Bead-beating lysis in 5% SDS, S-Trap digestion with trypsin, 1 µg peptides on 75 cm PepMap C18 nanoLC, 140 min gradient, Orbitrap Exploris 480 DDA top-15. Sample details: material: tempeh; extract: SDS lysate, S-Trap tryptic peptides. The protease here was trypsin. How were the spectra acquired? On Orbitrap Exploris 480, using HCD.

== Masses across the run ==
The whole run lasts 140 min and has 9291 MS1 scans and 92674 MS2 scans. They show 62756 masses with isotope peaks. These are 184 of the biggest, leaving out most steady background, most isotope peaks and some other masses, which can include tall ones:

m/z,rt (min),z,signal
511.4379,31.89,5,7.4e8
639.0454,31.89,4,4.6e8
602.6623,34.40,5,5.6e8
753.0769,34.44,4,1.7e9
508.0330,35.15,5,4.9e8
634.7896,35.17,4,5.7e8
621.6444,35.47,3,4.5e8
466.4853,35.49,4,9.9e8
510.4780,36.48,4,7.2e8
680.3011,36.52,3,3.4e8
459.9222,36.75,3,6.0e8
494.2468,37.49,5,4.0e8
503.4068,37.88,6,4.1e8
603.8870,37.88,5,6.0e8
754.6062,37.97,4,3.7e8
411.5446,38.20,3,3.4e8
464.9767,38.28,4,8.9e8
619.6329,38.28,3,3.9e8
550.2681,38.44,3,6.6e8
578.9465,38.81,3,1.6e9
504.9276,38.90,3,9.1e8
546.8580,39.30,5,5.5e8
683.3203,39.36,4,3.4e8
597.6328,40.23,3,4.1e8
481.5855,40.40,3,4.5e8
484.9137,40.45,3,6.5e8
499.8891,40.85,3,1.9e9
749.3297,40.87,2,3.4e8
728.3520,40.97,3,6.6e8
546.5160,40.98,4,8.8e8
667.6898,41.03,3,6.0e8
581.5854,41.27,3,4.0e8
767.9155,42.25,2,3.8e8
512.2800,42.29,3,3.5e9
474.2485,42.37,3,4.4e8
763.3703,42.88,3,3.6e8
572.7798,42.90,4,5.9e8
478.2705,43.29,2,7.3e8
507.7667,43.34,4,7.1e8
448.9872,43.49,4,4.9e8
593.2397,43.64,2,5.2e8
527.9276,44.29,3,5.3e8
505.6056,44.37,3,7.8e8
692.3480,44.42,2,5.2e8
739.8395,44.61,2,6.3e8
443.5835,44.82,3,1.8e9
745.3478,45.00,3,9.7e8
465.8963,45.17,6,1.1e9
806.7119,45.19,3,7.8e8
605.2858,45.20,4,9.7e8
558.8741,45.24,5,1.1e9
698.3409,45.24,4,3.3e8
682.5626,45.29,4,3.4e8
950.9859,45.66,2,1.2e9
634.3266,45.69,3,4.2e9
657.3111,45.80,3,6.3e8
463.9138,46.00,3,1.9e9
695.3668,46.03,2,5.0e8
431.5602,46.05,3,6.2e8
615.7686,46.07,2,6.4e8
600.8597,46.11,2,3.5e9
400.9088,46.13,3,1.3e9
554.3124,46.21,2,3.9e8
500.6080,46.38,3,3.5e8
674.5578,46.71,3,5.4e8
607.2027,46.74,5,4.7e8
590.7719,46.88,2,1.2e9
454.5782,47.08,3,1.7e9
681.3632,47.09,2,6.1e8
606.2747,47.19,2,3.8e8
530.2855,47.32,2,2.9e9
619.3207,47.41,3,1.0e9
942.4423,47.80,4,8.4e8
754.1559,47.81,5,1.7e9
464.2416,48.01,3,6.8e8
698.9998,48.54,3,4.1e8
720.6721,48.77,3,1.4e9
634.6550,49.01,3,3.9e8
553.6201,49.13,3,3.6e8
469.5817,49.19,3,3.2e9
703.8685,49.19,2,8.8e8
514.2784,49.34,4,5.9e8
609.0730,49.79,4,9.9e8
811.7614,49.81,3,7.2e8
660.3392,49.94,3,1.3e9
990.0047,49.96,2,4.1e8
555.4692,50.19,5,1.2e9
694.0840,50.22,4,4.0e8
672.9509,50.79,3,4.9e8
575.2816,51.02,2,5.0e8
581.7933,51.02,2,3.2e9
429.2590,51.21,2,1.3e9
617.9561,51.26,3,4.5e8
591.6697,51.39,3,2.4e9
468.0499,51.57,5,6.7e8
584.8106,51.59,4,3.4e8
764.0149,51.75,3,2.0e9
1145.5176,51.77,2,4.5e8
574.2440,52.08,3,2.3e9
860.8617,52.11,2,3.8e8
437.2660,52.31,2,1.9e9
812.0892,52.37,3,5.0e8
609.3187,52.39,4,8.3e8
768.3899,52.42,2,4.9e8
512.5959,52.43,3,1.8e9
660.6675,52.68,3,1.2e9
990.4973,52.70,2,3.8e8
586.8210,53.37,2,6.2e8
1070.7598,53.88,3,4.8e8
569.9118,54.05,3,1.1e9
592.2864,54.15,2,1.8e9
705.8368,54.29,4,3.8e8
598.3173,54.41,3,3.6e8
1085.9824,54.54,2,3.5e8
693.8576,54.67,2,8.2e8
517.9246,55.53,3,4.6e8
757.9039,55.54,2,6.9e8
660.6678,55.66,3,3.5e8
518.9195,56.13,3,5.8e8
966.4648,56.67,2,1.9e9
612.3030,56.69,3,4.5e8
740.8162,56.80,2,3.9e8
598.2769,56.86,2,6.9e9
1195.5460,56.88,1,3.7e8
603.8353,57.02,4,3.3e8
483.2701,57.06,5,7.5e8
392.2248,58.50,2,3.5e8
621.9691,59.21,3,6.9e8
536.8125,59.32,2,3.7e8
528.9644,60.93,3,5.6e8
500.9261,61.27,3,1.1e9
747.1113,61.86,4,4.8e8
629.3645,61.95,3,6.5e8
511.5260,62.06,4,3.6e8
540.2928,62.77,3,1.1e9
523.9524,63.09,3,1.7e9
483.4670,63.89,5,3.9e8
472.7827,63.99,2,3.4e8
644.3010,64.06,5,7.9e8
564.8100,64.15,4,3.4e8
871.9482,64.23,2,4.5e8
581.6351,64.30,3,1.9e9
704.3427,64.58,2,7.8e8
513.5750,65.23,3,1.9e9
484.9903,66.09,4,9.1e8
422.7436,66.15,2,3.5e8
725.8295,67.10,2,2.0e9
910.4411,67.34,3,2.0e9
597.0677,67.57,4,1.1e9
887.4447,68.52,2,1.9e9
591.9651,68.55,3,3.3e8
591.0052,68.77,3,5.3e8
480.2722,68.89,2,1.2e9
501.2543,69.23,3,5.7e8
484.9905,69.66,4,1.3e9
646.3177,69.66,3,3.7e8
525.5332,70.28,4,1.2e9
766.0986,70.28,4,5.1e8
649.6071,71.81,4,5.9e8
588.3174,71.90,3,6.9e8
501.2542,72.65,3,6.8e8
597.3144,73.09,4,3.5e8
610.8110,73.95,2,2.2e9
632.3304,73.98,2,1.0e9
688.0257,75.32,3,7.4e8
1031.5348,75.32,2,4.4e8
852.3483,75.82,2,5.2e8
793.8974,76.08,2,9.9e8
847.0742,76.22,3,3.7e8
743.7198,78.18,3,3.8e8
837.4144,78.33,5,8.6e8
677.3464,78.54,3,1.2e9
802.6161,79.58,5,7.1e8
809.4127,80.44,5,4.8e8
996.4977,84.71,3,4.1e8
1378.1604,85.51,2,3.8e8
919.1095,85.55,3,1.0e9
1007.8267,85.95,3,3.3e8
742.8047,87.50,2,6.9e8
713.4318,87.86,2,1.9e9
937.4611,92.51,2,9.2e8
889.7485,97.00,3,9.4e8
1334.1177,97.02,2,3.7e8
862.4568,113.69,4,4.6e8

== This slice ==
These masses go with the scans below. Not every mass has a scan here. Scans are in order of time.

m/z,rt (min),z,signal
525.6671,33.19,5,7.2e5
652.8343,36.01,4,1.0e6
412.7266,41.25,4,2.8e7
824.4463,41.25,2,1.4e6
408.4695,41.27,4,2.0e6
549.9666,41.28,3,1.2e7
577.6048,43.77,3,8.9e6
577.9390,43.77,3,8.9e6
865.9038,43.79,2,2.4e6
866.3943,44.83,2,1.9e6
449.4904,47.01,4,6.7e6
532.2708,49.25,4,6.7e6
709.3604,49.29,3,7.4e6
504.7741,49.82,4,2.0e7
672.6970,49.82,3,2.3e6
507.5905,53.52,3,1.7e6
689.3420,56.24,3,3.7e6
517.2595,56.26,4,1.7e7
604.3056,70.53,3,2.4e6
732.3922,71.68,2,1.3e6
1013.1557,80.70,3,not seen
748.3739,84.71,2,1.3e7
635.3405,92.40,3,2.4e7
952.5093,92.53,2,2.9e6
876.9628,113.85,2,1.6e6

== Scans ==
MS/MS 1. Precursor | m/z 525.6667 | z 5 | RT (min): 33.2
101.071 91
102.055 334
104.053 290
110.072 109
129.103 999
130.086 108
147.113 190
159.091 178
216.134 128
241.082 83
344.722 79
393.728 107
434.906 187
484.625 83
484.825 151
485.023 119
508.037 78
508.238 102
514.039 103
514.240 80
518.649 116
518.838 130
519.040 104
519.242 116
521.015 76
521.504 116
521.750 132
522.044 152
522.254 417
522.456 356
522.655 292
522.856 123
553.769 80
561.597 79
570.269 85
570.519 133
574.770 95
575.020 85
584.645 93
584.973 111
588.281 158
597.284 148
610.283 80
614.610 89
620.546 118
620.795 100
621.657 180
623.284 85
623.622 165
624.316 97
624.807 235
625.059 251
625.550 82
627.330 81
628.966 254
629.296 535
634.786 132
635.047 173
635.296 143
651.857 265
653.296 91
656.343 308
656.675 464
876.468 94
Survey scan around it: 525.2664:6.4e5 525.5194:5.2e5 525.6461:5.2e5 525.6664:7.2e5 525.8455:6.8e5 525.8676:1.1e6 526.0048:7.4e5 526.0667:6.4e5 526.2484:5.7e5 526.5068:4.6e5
Annotated peaks: 147.113 (y1+ +K), 344.722 (y7++), 651.857 (y14++), 434.906 (y14+++), 553.769 (b10++), 597.284 (b11++ +S), 129.103 (y1-H2O+), 130.086 (y1-NH3+), 588.281 (b11-H2O++), 653.296 (b12-NH3++), 102.055 (E immonium), 104.053 (M immonium)
Match: KPFKNTM(ox)GGESEGGGGKEEGKSVIGK (0.60)

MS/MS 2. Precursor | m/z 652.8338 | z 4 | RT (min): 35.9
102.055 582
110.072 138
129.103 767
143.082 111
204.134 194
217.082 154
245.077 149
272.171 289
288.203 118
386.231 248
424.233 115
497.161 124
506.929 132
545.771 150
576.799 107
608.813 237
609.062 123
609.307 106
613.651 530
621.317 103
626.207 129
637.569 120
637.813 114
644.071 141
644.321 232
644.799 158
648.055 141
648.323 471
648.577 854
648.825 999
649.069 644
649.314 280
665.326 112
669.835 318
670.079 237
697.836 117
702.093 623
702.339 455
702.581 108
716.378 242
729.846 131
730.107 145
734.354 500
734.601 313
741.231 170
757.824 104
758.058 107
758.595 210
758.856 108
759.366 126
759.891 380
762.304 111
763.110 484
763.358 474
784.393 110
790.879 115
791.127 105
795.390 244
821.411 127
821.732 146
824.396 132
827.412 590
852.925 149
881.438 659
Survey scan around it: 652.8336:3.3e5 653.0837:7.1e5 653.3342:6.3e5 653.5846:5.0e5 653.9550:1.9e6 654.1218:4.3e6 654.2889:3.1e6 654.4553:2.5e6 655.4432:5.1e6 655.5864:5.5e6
Annotated peaks: 204.134 (y2+ +GK), 716.378 (y15++), 759.891 (y16++ +S), 506.929 (y16+++), 852.925 (y18++ +GE), 881.438 (y19++ +G), 665.326 (y21+++ +TM), 827.412 (y25+++), 424.233 (b7++), 545.771 (b10++ +GGE), 821.411 (b25+++), 129.103 (y1-H2O+), 644.799 (b12-H2O++), 758.856 (b16-H2O++), 648.323 (precursor-H2O++++), 648.577 (precursor-NH3++++), 102.055 (E immonium), 648.825 (precursor-NH3++++ M+1)
Match: KPFKNTMGGESEGGGGKEEGKSVIGK (0.90)

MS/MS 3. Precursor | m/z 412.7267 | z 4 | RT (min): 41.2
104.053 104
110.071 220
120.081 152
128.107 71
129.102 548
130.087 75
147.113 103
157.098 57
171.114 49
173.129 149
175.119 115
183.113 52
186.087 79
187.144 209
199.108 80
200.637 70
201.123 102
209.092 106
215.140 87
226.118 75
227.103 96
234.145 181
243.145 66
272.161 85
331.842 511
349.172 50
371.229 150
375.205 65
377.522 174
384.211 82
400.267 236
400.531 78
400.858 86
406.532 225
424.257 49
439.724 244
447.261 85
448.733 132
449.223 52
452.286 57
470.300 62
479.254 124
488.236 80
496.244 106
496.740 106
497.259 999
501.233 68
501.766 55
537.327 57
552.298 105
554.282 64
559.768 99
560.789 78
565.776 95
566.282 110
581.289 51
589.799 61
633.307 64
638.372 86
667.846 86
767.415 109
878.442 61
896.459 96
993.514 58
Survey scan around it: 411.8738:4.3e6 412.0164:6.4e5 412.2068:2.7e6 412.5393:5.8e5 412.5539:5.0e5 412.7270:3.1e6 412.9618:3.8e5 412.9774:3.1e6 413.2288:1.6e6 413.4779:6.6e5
Annotated peaks: 175.119 (y1+ +R), 400.267 (y3+ +PK), 200.637 (y3++), 537.327 (y4+ +H), 638.372 (y5+ +T), 767.415 (y6+ +E), 384.211 (y6++), 896.459 (y7+ +E), 448.733 (y7++), 993.514 (y8+ +P), 497.259 (y8++), 331.842 (y8+++), 554.282 (y9++ +N), 589.799 (y10++ +A), 667.846 (y12++ +GV), 201.123 (b2+ +VT), 371.229 (b4+ +LG), 470.300 (b5+ +V), 375.205 (y6-H2O++), 878.442 (y7-H2O+), 439.724 (y7-H2O++), 581.289 (y10-NH3++), 183.113 (b2-H2O+), 452.286 (b5-H2O+), 173.129 (a2+), 129.102 (internal-GV-CO), 157.098 (internal-GV), 171.114 (internal-LG), 186.087 (internal-AN), 187.144 (internal-TL-CO), 199.108 (internal-PE-CO), 209.092 (internal-PE-H2O), 215.140 (internal-TL), 227.103 (internal-PE), 272.161 (internal-TLG), 110.071 (H immonium)
Match: VTLGVANPEETHPKR (0.99)

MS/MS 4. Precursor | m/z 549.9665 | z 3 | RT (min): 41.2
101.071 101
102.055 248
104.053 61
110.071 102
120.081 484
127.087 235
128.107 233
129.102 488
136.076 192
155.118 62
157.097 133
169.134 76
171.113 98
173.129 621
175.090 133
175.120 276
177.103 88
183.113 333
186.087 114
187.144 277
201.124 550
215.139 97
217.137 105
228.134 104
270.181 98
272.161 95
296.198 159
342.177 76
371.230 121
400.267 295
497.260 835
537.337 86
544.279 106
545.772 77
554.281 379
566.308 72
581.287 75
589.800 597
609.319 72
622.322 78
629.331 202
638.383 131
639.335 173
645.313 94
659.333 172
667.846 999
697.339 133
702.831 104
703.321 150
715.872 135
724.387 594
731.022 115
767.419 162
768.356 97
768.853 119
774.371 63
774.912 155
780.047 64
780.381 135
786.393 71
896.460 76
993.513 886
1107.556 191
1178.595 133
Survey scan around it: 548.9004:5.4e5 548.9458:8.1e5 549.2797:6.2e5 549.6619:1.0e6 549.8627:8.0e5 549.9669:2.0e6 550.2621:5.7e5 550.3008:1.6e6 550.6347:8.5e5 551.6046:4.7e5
The same neutral mass as scan 3, at another charge and at about the same time. Shared peaks include that scan's y3+, y6+, y7+, y8+, y8++, y9++, y10++ and y12++.
Annotated peaks: 175.120 (y1+ +R), 400.267 (y3+ +PK), 767.419 (y6+ +ETH), 896.460 (y7+ +E), 993.513 (y8+ +P), 497.260 (y8++), 1107.556 (y9+ +N), 554.281 (y9++), 1178.595 (y10+ +A), 589.800 (y10++), 639.335 (y11++ +V), 667.846 (y12++ +G), 724.387 (y13++ +L), 774.912 (y14++ +T), 201.124 (b2+ +VT), 371.230 (b4+ +LG), 545.772 (y9-NH3++), 581.287 (y10-NH3++), 659.333 (y12-NH3++), 715.872 (y13-NH3++), 183.113 (b2-H2O+), 296.198 (b3-H2O+), 173.129 (a2+), 129.102 (internal-GV-CO), 157.097 (internal-GV), 171.113 (internal-LG), 186.087 (internal-AN), 187.144 (internal-TL-CO), 215.139 (internal-TL), 228.134 (internal-GVA), 270.181 (internal-LGV), 272.161 (internal-TLG), 342.177 (internal-GVAN), 102.055 (E immonium), 110.071 (H immonium)
Match: VTLGVANPEETHPKR (0.99)

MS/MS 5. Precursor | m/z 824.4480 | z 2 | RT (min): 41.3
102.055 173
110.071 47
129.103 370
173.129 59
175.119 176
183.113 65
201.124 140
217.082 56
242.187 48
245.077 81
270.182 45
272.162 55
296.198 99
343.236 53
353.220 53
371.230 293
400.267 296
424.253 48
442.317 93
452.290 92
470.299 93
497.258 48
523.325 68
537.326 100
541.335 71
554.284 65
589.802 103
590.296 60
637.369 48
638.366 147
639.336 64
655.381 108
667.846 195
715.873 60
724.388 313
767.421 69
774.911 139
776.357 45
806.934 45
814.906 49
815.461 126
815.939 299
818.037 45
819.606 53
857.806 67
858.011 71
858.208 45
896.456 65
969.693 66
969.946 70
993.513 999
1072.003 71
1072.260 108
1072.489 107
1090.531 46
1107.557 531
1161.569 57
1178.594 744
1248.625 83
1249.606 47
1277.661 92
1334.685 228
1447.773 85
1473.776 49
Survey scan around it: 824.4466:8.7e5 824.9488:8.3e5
The same neutral mass as scan 3, at another charge and at about the same time. Shared peaks include scan 3's y4+, y6+, y7+, y8+, y8++, y9++, y10++ and y12++.
Annotated peaks: 175.119 (y1+ +R), 400.267 (y3+ +PK), 537.326 (y4+ +H), 767.421 (y6+ +ET), 896.456 (y7+ +E), 993.513 (y8+ +P), 497.258 (y8++), 1107.557 (y9+ +N), 554.284 (y9++), 1178.594 (y10+ +A), 589.802 (y10++), 1277.661 (y11+ +V), 639.336 (y11++), 1334.685 (y12+ +G), 667.846 (y12++), 1447.773 (y13+ +L), 724.388 (y13++), 774.911 (y14++ +T), 201.124 (b2+ +VT), 371.230 (b4+ +LG), 470.299 (b5+ +V), 541.335 (b6+ +A), 655.381 (b7+ +N), 1248.625 (b12+), 1473.776 (b14+ +PK), 1090.531 (y9-NH3+), 1161.569 (y10-NH3+), 715.873 (y13-NH3++), 183.113 (b2-H2O+), 296.198 (b3-H2O+), 353.220 (b4-H2O+), 452.290 (b5-H2O+), 523.325 (b6-H2O+), 637.369 (b7-H2O+), 173.129 (a2+), 343.236 (a4+), 815.939 (precursor-NH3++), 270.182 (internal-LGV), 272.162 (internal-TLG), 102.055 (E immonium), 110.071 (H immonium)
Match: VTLGVANPEETHPKR (0.99)

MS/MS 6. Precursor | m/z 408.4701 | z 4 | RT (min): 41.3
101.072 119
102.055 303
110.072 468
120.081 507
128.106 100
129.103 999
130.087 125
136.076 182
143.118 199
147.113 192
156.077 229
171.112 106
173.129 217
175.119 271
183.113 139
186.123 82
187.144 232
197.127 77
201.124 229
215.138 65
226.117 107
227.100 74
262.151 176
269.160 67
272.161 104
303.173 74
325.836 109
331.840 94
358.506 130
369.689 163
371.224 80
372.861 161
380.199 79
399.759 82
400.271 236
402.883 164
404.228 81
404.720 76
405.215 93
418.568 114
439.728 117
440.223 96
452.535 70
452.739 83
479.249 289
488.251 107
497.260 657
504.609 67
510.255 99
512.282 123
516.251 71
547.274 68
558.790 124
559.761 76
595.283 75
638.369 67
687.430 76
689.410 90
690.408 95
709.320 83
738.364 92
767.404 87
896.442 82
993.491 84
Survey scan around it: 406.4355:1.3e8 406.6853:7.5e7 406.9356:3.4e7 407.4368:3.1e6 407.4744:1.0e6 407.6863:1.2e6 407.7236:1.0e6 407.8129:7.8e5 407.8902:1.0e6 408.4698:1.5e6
Against scan 4, the neutral mass is about 17.03 Da lighter. Shared peaks include that scan's b2+, b4+, y1+, y3+, y6+, y7+ and y8++.
Annotated peaks: 175.119 (y1+ +R), 400.271 (y3+ +PK), 638.369 (y5+ +TH), 767.404 (y6+ +E), 896.442 (y7+ +E), 497.260 (y8++ +P), 331.840 (y8+++), 201.124 (b2+ +VT), 371.224 (b4+ +LG), 993.491 (b10+), 439.728 (y7-H2O++), 440.223 (y7-NH3++), 488.251 (y8-H2O++), 183.113 (b2-H2O+), 173.129 (a2+), 272.161 (internal-TLG), 102.055 (E immonium), 110.072 (H immonium)
Match: VTLGVAN(-nh3)PEETHPKR (0.70)

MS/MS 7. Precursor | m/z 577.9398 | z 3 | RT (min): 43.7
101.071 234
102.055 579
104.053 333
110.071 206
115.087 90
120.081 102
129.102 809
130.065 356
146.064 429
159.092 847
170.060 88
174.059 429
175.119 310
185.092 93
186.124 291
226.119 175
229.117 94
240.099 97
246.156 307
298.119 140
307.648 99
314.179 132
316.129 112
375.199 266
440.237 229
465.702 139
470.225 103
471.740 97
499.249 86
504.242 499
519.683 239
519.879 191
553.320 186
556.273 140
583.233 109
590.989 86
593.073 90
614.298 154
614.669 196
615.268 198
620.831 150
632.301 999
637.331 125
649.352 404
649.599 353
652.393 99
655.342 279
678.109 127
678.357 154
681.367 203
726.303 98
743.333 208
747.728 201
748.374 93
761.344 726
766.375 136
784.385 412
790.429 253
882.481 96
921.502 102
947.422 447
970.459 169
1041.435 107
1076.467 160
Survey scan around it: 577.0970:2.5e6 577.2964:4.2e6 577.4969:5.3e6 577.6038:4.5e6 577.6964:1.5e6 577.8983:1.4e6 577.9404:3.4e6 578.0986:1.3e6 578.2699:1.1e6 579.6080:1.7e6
Annotated peaks: 175.119 (y1+ +R), 246.156 (y2+ +A), 375.199 (y3+ +E), 504.242 (y4+ +E), 632.301 (y5+ +Q), 761.344 (y6+ +E), 947.422 (y7+ +W), 1076.467 (y8+ +E), 186.124 (b2+ +GK), 499.249 (b5+ +SPE), 556.273 (b6+ +G), 655.342 (b7+ +V), 784.385 (b8+ +E), 970.459 (b9+ +W), 743.333 (b13++), 615.268 (y5-NH3+), 307.648 (y5-H2O++), 465.702 (y7-NH3++), 637.331 (b7-H2O+), 766.375 (b8-H2O+), 185.092 (internal-SP), 229.117 (internal-VE), 298.119 (internal-EW-H2O), 316.129 (internal-EW), 101.071 (Q immonium), 102.055 (E immonium), 159.092 (W immonium)
Match: GKSPEGVEWEQEEAR at M+1 (0.99)

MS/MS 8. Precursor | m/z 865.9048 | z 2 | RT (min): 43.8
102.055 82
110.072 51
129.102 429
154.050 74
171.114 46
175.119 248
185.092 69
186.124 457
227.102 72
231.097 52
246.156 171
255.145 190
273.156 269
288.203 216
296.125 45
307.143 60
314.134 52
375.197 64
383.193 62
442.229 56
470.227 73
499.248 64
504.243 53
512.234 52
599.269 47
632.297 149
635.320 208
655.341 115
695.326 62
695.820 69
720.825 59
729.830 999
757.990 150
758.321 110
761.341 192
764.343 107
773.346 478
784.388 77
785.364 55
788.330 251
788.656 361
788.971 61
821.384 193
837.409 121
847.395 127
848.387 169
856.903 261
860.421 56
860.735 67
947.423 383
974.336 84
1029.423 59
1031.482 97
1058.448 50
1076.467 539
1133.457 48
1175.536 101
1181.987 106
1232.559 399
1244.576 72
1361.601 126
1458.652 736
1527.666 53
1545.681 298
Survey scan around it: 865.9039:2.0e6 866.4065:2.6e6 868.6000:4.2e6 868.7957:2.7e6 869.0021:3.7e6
Annotated peaks: 175.119 (y1+ +R), 246.156 (y2+ +A), 375.197 (y3+ +E), 504.243 (y4+ +E), 632.297 (y5+ +Q), 761.341 (y6+ +E), 947.423 (y7+ +W), 1076.467 (y8+ +E), 1175.536 (y9+ +V), 1232.559 (y10+ +G), 1361.601 (y11+ +E), 1458.652 (y12+ +P), 729.830 (y12++), 1545.681 (y13+ +S), 773.346 (y13++), 186.124 (b2+ +GK), 273.156 (b3+ +S), 499.248 (b5+ +PE), 655.341 (b7+ +GV), 784.388 (b8+ +E), 1058.448 (y8-H2O+), 720.825 (y12-H2O++), 1527.666 (y13-H2O+), 764.343 (y13-H2O++), 255.145 (b3-H2O+), 856.903 (precursor-H2O++), 185.092 (internal-SP), 227.102 (internal-PE), 296.125 (internal-SPE-H2O), 314.134 (internal-SPE), 383.193 (internal-PEGV), 442.229 (internal-KSPE), 512.234 (internal-PEGVE), 102.055 (E immonium)
Match: GKSPEGVEWEQEEAR (0.99)

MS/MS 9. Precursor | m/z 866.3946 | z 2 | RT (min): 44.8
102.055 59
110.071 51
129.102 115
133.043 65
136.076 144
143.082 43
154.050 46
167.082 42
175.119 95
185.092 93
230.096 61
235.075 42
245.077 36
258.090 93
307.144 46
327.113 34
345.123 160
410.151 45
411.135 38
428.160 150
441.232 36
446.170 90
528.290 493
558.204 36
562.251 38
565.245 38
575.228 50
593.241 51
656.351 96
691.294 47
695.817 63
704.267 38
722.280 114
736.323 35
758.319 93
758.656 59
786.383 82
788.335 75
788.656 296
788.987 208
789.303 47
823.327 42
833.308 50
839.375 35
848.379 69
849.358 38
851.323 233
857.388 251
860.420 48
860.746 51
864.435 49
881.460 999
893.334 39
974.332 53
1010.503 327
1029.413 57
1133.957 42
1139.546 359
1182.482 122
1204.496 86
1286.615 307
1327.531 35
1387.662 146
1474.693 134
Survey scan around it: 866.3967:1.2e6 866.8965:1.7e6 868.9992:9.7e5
Annotated peaks: 175.119 (y1+ +R), 528.290 (y4+ +PQQ), 656.351 (y5+ +Q), 881.460 (y7+ +PQ), 441.232 (y7++), 1010.503 (y8+ +E), 1139.546 (y9+ +E), 1286.615 (y10+ +F), 1387.662 (y11+ +T), 1474.693 (y12+ +S), 786.383 (y13++ +P), 258.090 (b2+ +C(cam)P), 345.123 (b3+ +S), 446.170 (b4+ +T), 593.241 (b5+ +F), 722.280 (b6+ +E), 851.323 (b7+ +E), 1204.496 (b10+ +PQQ), 864.435 (y7-NH3+), 327.113 (b3-H2O+), 428.160 (b4-H2O+), 575.228 (b5-H2O+), 704.267 (b6-H2O+), 833.308 (b7-H2O+), 133.043 (a1+), 230.096 (a2+), 565.245 (a5+), 823.327 (a7+), 857.388 (precursor-H2O++), 167.082 (internal-PS-H2O), 185.092 (internal-PS), 562.251 (internal-PSTFE), 691.294 (internal-PSTFEE), 102.055 (E immonium)
Match: C(cam)PSTFEEPQQPQQR (0.99)

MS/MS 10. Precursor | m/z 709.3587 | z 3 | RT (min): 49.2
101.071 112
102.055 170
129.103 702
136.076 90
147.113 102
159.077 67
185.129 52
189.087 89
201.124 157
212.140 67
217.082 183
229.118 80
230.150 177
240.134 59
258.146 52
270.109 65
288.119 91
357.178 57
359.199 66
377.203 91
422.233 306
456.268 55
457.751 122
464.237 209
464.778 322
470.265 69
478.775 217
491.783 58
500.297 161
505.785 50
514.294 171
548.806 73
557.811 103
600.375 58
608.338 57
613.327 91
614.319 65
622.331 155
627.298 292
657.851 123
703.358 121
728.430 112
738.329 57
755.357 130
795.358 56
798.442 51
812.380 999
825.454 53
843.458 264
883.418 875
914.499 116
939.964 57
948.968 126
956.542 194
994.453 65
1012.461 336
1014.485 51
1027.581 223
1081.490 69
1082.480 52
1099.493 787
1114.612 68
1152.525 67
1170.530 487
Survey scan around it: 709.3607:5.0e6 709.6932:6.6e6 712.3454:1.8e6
Annotated peaks: 147.113 (y1+ +K), 377.203 (y3+ +TE), 464.237 (y4+ +S), 627.298 (y5+ +Y), 755.357 (y6+ +Q), 812.380 (y7+ +G), 883.418 (y8+ +A), 1012.461 (y9+ +E), 1099.493 (y10+ +S), 1170.530 (y11+ +A), 948.968 (y17++), 230.150 (b2+ +TK), 600.375 (b5+ +EKL), 728.430 (b6+ +Q), 843.458 (b7+ +D), 422.233 (b7++), 956.542 (b8+ +I), 478.775 (b8++), 1027.581 (b9+ +A), 514.294 (b9++), 1114.612 (b10+ +S), 557.811 (b10++), 622.331 (b11++ +E), 657.851 (b12++ +A), 129.103 (y1-H2O+), 258.146 (y2-H2O+), 738.329 (y6-NH3+), 795.358 (y7-NH3+), 994.453 (y9-H2O+), 1081.490 (y10-H2O+), 1152.525 (y11-H2O+), 939.964 (y17-H2O++), 212.140 (b2-H2O+), 470.265 (b4-NH3+), 825.454 (b7-H2O+), 505.785 (b9-NH3++), 548.806 (b10-H2O++), 613.327 (b11-H2O++), 703.358 (precursor-H2O+++), 159.077 (internal-AS), 185.129 (internal-IA), 189.087 (internal-ST), 201.124 (internal-DI-CO), 217.082 (internal-SE), 229.118 (internal-DI), 270.109 (internal-ASE-H2O), 288.119 (internal-ASE), 357.178 (internal-LQD), 101.071 (Q immonium), 102.055 (E immonium), 136.076 (Y immonium)
Match: TKEKLQDIASEAGQYSTEK (0.99)

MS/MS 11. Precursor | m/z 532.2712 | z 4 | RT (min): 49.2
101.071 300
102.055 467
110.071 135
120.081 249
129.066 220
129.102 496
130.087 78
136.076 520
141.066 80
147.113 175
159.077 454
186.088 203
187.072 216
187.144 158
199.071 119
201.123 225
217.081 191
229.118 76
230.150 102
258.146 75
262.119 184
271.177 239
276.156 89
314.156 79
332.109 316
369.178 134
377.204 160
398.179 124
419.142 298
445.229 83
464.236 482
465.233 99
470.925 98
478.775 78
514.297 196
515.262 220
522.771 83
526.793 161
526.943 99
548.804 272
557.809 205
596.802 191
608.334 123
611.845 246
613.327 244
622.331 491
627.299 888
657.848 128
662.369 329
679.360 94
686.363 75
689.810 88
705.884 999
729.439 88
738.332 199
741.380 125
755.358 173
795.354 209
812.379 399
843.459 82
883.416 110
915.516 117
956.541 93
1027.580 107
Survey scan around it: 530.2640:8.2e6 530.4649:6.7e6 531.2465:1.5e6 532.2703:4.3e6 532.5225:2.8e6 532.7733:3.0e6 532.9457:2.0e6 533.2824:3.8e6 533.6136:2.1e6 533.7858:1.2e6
The same neutral mass as scan 10, in a different charge state and at about the same time. The peaks in common include that scan's b12++, y1+, y3+, y4+, y5+, y6+, y7+ and y8+.
Annotated peaks: 147.113 (y1+ +K), 276.156 (y2+ +E), 377.204 (y3+ +T), 464.236 (y4+ +S), 627.299 (y5+ +Y), 314.156 (y5++), 755.358 (y6+ +Q), 812.379 (y7+ +G), 883.416 (y8+ +A), 230.150 (b2+ +TK), 843.459 (b7+), 956.541 (b8+ +I), 478.775 (b8++), 1027.580 (b9+ +A), 514.297 (b9++), 557.809 (b10++ +S), 622.331 (b11++ +E), 657.848 (b12++ +A), 686.363 (b13++ +G), 129.102 (y1-H2O+), 130.087 (y1-NH3+), 258.146 (y2-H2O+), 738.332 (y6-NH3+), 369.178 (y6-H2O++), 795.354 (y7-NH3+), 398.179 (y7-NH3++), 548.804 (b10-H2O++), 613.327 (b11-H2O++), 741.380 (b14-H2O++), 129.066 (internal-AG), 141.066 (internal-AS-H2O), 159.077 (internal-AS), 186.088 (internal-GQ), 199.071 (internal-SE-H2O), 201.123 (internal-DI-CO), 217.081 (internal-SE), 229.118 (internal-DI), 101.071 (Q immonium), 102.055 (E immonium), 136.076 (Y immonium)
Match: TKEKLQDIASEAGQYSTEK (0.99)

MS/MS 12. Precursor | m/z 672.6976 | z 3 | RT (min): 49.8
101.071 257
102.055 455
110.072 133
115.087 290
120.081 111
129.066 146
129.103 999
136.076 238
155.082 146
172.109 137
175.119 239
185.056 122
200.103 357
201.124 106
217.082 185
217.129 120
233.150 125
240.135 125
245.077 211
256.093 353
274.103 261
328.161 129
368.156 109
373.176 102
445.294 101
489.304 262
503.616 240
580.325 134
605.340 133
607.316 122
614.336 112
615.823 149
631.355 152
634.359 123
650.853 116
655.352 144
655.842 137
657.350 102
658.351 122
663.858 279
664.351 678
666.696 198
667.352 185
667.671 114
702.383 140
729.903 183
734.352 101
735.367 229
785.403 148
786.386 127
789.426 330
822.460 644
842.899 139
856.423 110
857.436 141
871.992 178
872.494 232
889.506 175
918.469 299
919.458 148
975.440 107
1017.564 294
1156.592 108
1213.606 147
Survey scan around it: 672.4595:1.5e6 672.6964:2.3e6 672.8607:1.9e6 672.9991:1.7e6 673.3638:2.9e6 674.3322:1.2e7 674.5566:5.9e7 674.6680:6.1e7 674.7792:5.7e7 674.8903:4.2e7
Annotated peaks: 175.119 (y1+ +R), 445.294 (y4+ +AAK), 631.355 (y6+ +AD), 702.383 (y7+ +A), 789.426 (y8+ +S), 918.469 (y9+ +E), 580.325 (y11++ +LK), 729.903 (y14++ +LGE), 822.460 (y16++ +GK), 871.992 (y17++ +V), 605.340 (y18+++ +A), 634.359 (y19+++ +S), 274.103 (b3+ +DSA), 373.176 (b4+ +V), 857.436 (b9+), 614.336 (b12++ +LKE), 664.351 (y13-H2O++), 185.056 (b2-H2O+), 256.093 (b3-H2O+), 666.696 (precursor-H2O+++), 102.055 (E immonium), 872.494 (y17++ M+1)
Match: DSAVGKLGELKESAADAAKR (0.99)

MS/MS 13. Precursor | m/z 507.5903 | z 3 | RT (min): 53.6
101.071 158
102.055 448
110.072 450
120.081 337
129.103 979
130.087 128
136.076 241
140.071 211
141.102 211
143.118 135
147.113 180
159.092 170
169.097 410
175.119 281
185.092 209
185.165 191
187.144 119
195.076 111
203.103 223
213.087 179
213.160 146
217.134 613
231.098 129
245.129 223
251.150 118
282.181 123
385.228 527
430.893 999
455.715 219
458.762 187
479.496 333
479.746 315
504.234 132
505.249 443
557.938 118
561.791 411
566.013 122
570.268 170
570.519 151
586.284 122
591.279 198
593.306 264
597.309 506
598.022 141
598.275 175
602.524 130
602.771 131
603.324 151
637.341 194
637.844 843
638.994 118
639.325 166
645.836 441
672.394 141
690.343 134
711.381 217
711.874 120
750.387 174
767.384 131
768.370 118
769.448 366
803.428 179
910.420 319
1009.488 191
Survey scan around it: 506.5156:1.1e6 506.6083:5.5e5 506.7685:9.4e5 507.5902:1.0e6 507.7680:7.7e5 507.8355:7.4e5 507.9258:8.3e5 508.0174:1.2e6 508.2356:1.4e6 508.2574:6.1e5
Annotated peaks: 175.119 (y1+ +R), 603.324 (y5+), 750.387 (y6+ +F), 910.420 (y7+ +C(cam)), 455.715 (y7++), 1009.488 (y8+ +V), 505.249 (y8++), 561.791 (y9++ +I), 597.309 (y10++ +A), 645.836 (y11++ +P), 430.893 (y11+++), 231.098 (b2+ +ET), 213.087 (b2-H2O+), 102.055 (a1+), 203.103 (a2+), 282.181 (internal-PAI), 101.071 (Q immonium), 120.081 (F immonium)
Match: ETPAIVC(cam)FGDKQR (0.99)

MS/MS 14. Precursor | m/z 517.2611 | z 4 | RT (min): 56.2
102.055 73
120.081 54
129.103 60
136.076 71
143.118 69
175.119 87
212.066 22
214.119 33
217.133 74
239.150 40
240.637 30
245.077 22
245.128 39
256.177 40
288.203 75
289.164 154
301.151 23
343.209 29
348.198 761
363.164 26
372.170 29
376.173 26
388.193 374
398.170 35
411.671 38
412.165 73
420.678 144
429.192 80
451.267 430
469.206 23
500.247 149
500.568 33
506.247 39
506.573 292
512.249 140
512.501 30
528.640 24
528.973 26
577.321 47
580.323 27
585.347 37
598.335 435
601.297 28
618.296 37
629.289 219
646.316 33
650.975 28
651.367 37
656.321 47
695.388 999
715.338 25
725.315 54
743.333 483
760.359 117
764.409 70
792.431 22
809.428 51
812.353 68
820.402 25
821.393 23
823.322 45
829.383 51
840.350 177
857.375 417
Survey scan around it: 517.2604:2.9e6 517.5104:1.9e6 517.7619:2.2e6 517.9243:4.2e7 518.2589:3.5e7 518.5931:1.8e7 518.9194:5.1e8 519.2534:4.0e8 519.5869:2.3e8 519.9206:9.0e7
Annotated peaks: 175.119 (y1+ +R), 343.209 (y3+ +AP), 240.637 (y4++ +H), 577.321 (y5+ +P), 289.164 (y5++), 821.393 (y7+ +ED), 656.321 (y16+++), 214.119 (b2+ +VN), 102.055 (E immonium), 136.076 (Y immonium)
Match: VNLERPMYLEEDPHAPR (0.90)
Looks chimeric with: VREDENNPFYLR, charge 3, m/z 517.92; its peaks: 256.177 (b2+), 288.203 (y2+), 451.267 (y3+), 500.247 (b4+), 598.335 (y4+), 629.289 (b5+), 695.388 (y5+), 743.333 (b6+), 809.428 (y6+), 857.375 (b7+)

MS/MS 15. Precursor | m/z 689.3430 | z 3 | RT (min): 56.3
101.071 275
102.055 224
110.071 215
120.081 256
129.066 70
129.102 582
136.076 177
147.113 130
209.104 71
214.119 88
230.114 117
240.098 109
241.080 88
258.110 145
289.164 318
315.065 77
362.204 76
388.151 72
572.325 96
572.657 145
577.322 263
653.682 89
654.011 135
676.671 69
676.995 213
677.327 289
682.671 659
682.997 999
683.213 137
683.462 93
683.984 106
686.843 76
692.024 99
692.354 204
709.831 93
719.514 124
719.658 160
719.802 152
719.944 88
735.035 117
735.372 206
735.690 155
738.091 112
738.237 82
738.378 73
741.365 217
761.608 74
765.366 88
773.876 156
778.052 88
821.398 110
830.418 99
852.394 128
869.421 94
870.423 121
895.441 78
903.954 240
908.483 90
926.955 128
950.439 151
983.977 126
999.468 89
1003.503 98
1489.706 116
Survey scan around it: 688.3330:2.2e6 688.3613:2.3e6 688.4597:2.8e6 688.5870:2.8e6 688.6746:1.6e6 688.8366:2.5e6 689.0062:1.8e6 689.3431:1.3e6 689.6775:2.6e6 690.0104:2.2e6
Same neutral mass as scan 14, in a different charge state and at about the same time. Shared peaks include that scan's b2+, y5+, y5++ and y7+.
Annotated peaks: 577.322 (y5+), 289.164 (y5++), 692.354 (y6+ +D), 821.398 (y7+ +E), 950.439 (y8+ +E), 870.423 (y14++), 926.955 (y15++ +L), 983.977 (y16++ +N), 214.119 (b2+ +VN), 1003.503 (b8+), 1489.706 (b12+), 102.055 (E immonium), 110.071 (H immonium), 136.076 (Y immonium)
Match: VNLERPMYLEEDPHAPR (0.99)

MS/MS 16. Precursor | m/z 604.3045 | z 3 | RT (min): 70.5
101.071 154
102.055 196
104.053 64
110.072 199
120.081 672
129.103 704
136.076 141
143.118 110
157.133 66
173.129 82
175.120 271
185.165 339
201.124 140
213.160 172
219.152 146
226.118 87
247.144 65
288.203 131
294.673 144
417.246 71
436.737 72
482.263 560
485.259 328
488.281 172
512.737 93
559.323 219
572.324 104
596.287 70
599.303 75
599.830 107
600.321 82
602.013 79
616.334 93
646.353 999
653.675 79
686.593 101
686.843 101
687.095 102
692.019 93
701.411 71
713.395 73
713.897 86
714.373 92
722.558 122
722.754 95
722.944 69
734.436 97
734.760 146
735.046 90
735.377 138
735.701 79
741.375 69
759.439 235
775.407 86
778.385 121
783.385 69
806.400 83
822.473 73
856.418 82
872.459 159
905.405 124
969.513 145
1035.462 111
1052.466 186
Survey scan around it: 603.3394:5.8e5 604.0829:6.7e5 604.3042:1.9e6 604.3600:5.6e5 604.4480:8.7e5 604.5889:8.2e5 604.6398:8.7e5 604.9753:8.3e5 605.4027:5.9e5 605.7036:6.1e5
Annotated peaks: 175.120 (y1+ +R), 288.203 (y2+ +L), 417.246 (y3+ +E), 488.281 (y4+ +A), 559.323 (y5+ +A), 646.353 (y6+ +S), 759.439 (y7+ +I), 482.263 (y9++ +GF), 856.418 (y15++), 247.144 (b2+ +VF), 905.405 (b8+), 1052.466 (b9+ +F), 219.152 (a2+), 101.071 (Q immonium), 102.055 (E immonium), 120.081 (F immonium)
Match: VFDKDQN(deam)GFISAAELR (0.95)

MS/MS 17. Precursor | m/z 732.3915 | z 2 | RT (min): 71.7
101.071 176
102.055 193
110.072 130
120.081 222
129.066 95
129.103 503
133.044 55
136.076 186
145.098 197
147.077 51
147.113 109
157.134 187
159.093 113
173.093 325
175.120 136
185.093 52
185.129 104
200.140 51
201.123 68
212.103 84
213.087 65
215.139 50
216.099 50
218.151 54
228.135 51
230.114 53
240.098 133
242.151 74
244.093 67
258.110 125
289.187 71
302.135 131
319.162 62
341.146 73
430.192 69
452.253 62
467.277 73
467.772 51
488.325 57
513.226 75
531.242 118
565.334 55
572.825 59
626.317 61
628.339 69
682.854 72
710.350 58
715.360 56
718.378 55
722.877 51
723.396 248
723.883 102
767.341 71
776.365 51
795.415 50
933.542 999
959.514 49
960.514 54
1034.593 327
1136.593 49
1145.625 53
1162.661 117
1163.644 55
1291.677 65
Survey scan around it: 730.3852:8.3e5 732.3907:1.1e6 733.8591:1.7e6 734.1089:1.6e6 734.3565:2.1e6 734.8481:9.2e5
Annotated peaks: 147.113 (y1+ +K), 218.151 (y2+ +A), 289.187 (y3+ +A), 452.253 (y4+ +Y), 565.334 (y5+ +L), 723.396 (y7+ +SA), 933.542 (y9+ +PL), 467.277 (y9++), 1034.593 (y10+ +T), 1162.661 (y11+ +Q), 1291.677 (y12+ +E), 173.093 (b2+ +TA), 302.135 (b3+ +E), 430.192 (b4+ +Q), 531.242 (b5+ +T), 129.103 (y1-H2O+), 200.140 (y2-H2O+), 201.123 (y2-NH3+), 1145.625 (y11-NH3+), 572.825 (y11-H2O++), 513.226 (b5-H2O+), 145.098 (a2+), 723.883 (precursor-NH3++), 157.134 (internal-AL-CO), 185.129 (internal-AL), 212.103 (internal-QT-H2O), 230.114 (internal-QT), 240.098 (internal-EQ-H2O), 258.110 (internal-EQ), 101.071 (Q immonium), 102.055 (E immonium), 136.076 (Y immonium)
Match: TAEQTPLSALYAAK (0.99)

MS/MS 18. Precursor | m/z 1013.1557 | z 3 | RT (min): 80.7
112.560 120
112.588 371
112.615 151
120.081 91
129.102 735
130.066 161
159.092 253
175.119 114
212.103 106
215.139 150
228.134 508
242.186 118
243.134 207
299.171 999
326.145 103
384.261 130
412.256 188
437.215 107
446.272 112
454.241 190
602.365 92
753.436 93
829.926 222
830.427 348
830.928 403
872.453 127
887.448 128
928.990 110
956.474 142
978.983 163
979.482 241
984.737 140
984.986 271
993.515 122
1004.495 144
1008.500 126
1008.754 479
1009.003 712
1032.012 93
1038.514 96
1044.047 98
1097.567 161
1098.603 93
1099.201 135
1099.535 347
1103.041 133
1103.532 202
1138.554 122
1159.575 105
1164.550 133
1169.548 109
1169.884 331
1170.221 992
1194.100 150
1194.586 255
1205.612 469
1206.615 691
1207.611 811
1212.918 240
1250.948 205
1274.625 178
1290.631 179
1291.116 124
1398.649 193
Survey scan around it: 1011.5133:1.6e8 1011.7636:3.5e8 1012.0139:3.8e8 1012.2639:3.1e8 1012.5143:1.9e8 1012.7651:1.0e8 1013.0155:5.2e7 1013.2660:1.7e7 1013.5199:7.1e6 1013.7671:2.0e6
Annotated peaks: nothing assigned
Match: not identified

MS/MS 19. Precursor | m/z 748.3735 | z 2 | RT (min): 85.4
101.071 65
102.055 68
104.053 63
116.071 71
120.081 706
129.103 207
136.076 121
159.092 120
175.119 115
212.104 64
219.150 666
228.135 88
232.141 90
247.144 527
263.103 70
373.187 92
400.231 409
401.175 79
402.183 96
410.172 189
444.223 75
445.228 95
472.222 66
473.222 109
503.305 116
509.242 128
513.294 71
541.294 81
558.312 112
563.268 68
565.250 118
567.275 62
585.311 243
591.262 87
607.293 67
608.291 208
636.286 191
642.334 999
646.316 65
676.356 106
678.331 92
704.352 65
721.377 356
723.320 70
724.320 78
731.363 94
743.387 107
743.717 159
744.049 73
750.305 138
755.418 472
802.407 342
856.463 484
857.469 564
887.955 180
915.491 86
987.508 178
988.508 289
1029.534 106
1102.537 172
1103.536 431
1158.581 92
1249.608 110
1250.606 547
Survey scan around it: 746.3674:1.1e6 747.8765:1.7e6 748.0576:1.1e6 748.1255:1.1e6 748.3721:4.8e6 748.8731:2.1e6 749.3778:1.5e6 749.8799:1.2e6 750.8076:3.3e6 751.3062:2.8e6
Annotated peaks: 175.119 (y1+ +R), 232.141 (y2+ +G), 400.231 (y4+ +PA), 585.311 (y6+ +GQ), 642.334 (y7+ +G), 755.418 (y8+ +I), 856.463 (y9+ +T), 987.508 (y10+ +M), 1102.537 (y11+ +D), 1249.608 (y12+ +F), 247.144 (b2+ +VF), 509.242 (b4+ +FD), 723.320 (b6-H2O+), 219.150 (a2+), 228.135 (internal-IGG), 263.103 (internal-FD), 410.172 (internal-FFD), 101.071 (Q immonium), 104.053 (M immonium), 120.081 (F immonium)
Match: VFFDMTIGGQPAGR (0.99)

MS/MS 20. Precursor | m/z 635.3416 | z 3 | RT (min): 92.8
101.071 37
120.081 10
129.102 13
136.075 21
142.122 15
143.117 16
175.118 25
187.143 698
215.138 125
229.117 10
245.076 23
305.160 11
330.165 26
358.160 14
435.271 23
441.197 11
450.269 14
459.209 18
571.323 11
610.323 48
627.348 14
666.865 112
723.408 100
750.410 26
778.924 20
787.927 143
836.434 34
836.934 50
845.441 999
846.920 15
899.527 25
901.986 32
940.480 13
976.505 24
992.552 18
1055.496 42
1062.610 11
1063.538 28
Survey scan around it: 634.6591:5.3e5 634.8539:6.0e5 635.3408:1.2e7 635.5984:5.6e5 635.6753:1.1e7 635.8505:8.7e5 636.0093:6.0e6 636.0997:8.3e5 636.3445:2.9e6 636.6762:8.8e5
Annotated peaks: 175.118 (y1+ +R), 435.271 (y3+ +IF), 750.410 (y6+ +DSI), 976.505 (y8+ +PE), 1063.538 (y9+ +S), 610.323 (y10++ +R), 666.865 (y11++ +L), 723.408 (y12++ +L), 787.927 (y13++ +E), 845.441 (y14++ +D), 901.986 (y15++ +I), 215.138 (b2+ +TI), 330.165 (b3+ +D), 459.209 (b4+ +E), 305.160 (y2-NH3+), 778.924 (y13-H2O++), 836.434 (y14-H2O++), 836.934 (y14-NH3++), 441.197 (b4-H2O+), 187.143 (a2+), 229.117 (internal-ID), 245.076 (internal-DE), 358.160 (internal-IDE), 120.081 (F immonium)
Match: TIDELLRSPEDSIIFR (0.99)

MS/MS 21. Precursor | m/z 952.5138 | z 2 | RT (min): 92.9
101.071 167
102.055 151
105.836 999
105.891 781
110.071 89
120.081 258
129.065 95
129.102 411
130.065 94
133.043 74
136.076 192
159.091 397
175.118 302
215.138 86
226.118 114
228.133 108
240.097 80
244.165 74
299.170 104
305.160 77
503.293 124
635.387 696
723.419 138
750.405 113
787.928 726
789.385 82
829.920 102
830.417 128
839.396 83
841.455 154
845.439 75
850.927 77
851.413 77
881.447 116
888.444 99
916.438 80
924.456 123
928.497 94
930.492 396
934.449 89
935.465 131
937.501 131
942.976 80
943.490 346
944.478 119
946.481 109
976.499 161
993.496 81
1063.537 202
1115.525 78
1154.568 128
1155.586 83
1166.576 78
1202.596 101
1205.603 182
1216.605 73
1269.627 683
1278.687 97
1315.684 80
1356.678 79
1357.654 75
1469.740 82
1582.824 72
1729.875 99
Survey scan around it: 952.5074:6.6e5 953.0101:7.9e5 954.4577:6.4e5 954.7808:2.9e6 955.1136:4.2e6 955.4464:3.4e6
Same neutral mass as scan 20, in a different charge state and at about the same time. The peaks in common include scan 20's b2+, y1+, y6+, y8+, y9+, y13++ and y14++.
Annotated peaks: 175.118 (y1+ +R), 635.387 (y5+), 750.405 (y6+ +D), 976.499 (y8+ +PE), 1063.537 (y9+ +S), 787.928 (y13++), 845.439 (y14++ +D), 215.138 (b2+ +TI), 928.497 (b8+), 1269.627 (b11+ +PED), 1469.740 (b13+ +SI), 1582.824 (b14+ +I), 1729.875 (b15+ +F), 305.160 (y2-NH3+), 1202.596 (y10-NH3+), 1315.684 (y11-NH3+), 943.490 (precursor-H2O++), 102.055 (E immonium), 120.081 (F immonium)
Match: TIDELLRSPEDSIIFR (0.99)

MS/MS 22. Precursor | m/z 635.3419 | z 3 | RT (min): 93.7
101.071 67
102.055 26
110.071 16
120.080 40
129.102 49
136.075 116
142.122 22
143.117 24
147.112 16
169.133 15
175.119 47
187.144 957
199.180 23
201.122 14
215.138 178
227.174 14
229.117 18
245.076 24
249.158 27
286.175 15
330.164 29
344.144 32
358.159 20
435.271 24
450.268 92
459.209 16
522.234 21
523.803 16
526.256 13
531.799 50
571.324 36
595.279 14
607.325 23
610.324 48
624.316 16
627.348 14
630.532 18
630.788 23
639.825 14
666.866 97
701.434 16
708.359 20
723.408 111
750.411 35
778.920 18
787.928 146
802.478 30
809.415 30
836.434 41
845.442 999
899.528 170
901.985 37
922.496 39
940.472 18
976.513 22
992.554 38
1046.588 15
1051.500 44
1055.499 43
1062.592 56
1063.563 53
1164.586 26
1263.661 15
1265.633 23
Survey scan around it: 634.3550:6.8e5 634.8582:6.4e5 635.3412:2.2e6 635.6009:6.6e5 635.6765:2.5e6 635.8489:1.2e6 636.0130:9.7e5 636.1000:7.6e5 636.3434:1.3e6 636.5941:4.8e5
Same precursor as scan 20. The peaks in common include that scan's y6+, y8+, y10++, y11++, y12++, y13++, y14++ and y15++.
Annotated peaks: 175.119 (y1+ +R), 435.271 (y3+ +IF), 750.411 (y6+ +DSI), 976.513 (y8+ +PE), 610.324 (y10++ +RS), 666.866 (y11++ +L), 723.408 (y12++ +L), 787.928 (y13++ +E), 845.442 (y14++ +D), 901.985 (y15++ +I), 215.138 (b2+ +TI), 330.164 (b3+ +D), 459.209 (b4+ +E), 778.920 (y13-H2O++), 836.434 (y14-H2O++), 187.144 (a2+), 199.180 (internal-LL-CO), 201.122 (internal-SI), 227.174 (internal-LL), 229.117 (internal-ID), 245.076 (internal-DE), 358.159 (internal-IDE), 102.055 (E immonium), 120.080 (F immonium)
Match: TIDELLRSPEDSIIFR (0.99)

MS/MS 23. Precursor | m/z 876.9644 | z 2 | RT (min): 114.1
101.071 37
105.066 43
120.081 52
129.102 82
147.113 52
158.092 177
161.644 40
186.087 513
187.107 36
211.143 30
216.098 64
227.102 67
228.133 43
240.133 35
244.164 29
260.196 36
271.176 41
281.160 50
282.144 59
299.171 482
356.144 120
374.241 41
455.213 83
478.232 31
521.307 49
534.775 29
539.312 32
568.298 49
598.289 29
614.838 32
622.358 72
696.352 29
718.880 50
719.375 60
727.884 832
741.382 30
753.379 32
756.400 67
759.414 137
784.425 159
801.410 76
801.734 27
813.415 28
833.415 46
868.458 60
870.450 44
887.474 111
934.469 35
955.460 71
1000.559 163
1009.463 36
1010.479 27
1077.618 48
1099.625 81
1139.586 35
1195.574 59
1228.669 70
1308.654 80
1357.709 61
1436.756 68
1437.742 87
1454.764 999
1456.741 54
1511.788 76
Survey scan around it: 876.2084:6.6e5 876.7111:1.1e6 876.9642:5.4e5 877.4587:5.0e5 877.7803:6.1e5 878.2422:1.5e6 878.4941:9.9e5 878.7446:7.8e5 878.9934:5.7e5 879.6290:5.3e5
Annotated peaks: 147.113 (y1+ +K), 260.196 (y2+ +L), 374.241 (y3+ +N), 521.307 (y4+ +F), 622.358 (y5+ +T), 759.414 (y6+ +H), 887.474 (y7+ +Q), 1000.559 (y8+ +I), 1099.625 (y9+ +V), 1228.669 (y10+ +E), 614.838 (y10++), 1357.709 (y11+ +E), 1454.764 (y12+ +P), 727.884 (y12++), 784.425 (y13++ +L), 186.087 (b2+ +NA), 299.171 (b3+ +L), 753.379 (b7+), 129.102 (y1-H2O+), 870.450 (y7-NH3+), 1436.756 (y12-H2O+), 1437.742 (y12-NH3+), 718.880 (y12-H2O++), 719.375 (y12-NH3++), 281.160 (b3-H2O+), 282.144 (b3-NH3+), 158.092 (a2+), 271.176 (a3+), 868.458 (precursor-NH3++), 211.143 (internal-LP), 227.102 (internal-PE), 228.133 (internal-NL), 356.144 (internal-PEE), 455.213 (internal-PEEV), 568.298 (internal-PEEVI), 696.352 (internal-PEEVIQ), 101.071 (Q immonium), 120.081 (F immonium)
Match: NALPEEVIQHTFNLK (0.99)

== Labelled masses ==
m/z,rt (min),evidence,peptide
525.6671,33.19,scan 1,KPFKNTM(ox)GGESEGGGGKEEGKSVIGK (uncertain)
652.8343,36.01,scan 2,KPFKNTMGGESEGGGGKEEGKSVIGK
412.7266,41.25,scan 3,VTLGVANPEETHPKR
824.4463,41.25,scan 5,VTLGVANPEETHPKR
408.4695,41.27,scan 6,VTLGVAN(-nh3)PEETHPKR (uncertain)
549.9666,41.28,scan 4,VTLGVANPEETHPKR
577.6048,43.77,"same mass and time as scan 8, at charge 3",GKSPEGVEWEQEEAR
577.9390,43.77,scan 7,GKSPEGVEWEQEEAR at M+1
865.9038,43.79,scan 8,GKSPEGVEWEQEEAR
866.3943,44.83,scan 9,C(cam)PSTFEEPQQPQQR
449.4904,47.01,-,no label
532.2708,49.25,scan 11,TKEKLQDIASEAGQYSTEK
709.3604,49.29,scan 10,TKEKLQDIASEAGQYSTEK
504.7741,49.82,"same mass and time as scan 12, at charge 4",DSAVGKLGELKESAADAAKR
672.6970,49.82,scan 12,DSAVGKLGELKESAADAAKR
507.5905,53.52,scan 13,ETPAIVC(cam)FGDKQR
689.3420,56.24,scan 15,VNLERPMYLEEDPHAPR
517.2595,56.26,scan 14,VNLERPMYLEEDPHAPR
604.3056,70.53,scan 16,VFDKDQN(deam)GFISAAELR
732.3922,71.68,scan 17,TAEQTPLSALYAAK
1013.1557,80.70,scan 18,no label
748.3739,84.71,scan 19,VFFDMTIGGQPAGR
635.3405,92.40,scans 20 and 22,TIDELLRSPEDSIIFR
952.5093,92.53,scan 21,TIDELLRSPEDSIIFR
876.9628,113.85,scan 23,NALPEEVIQHTFNLK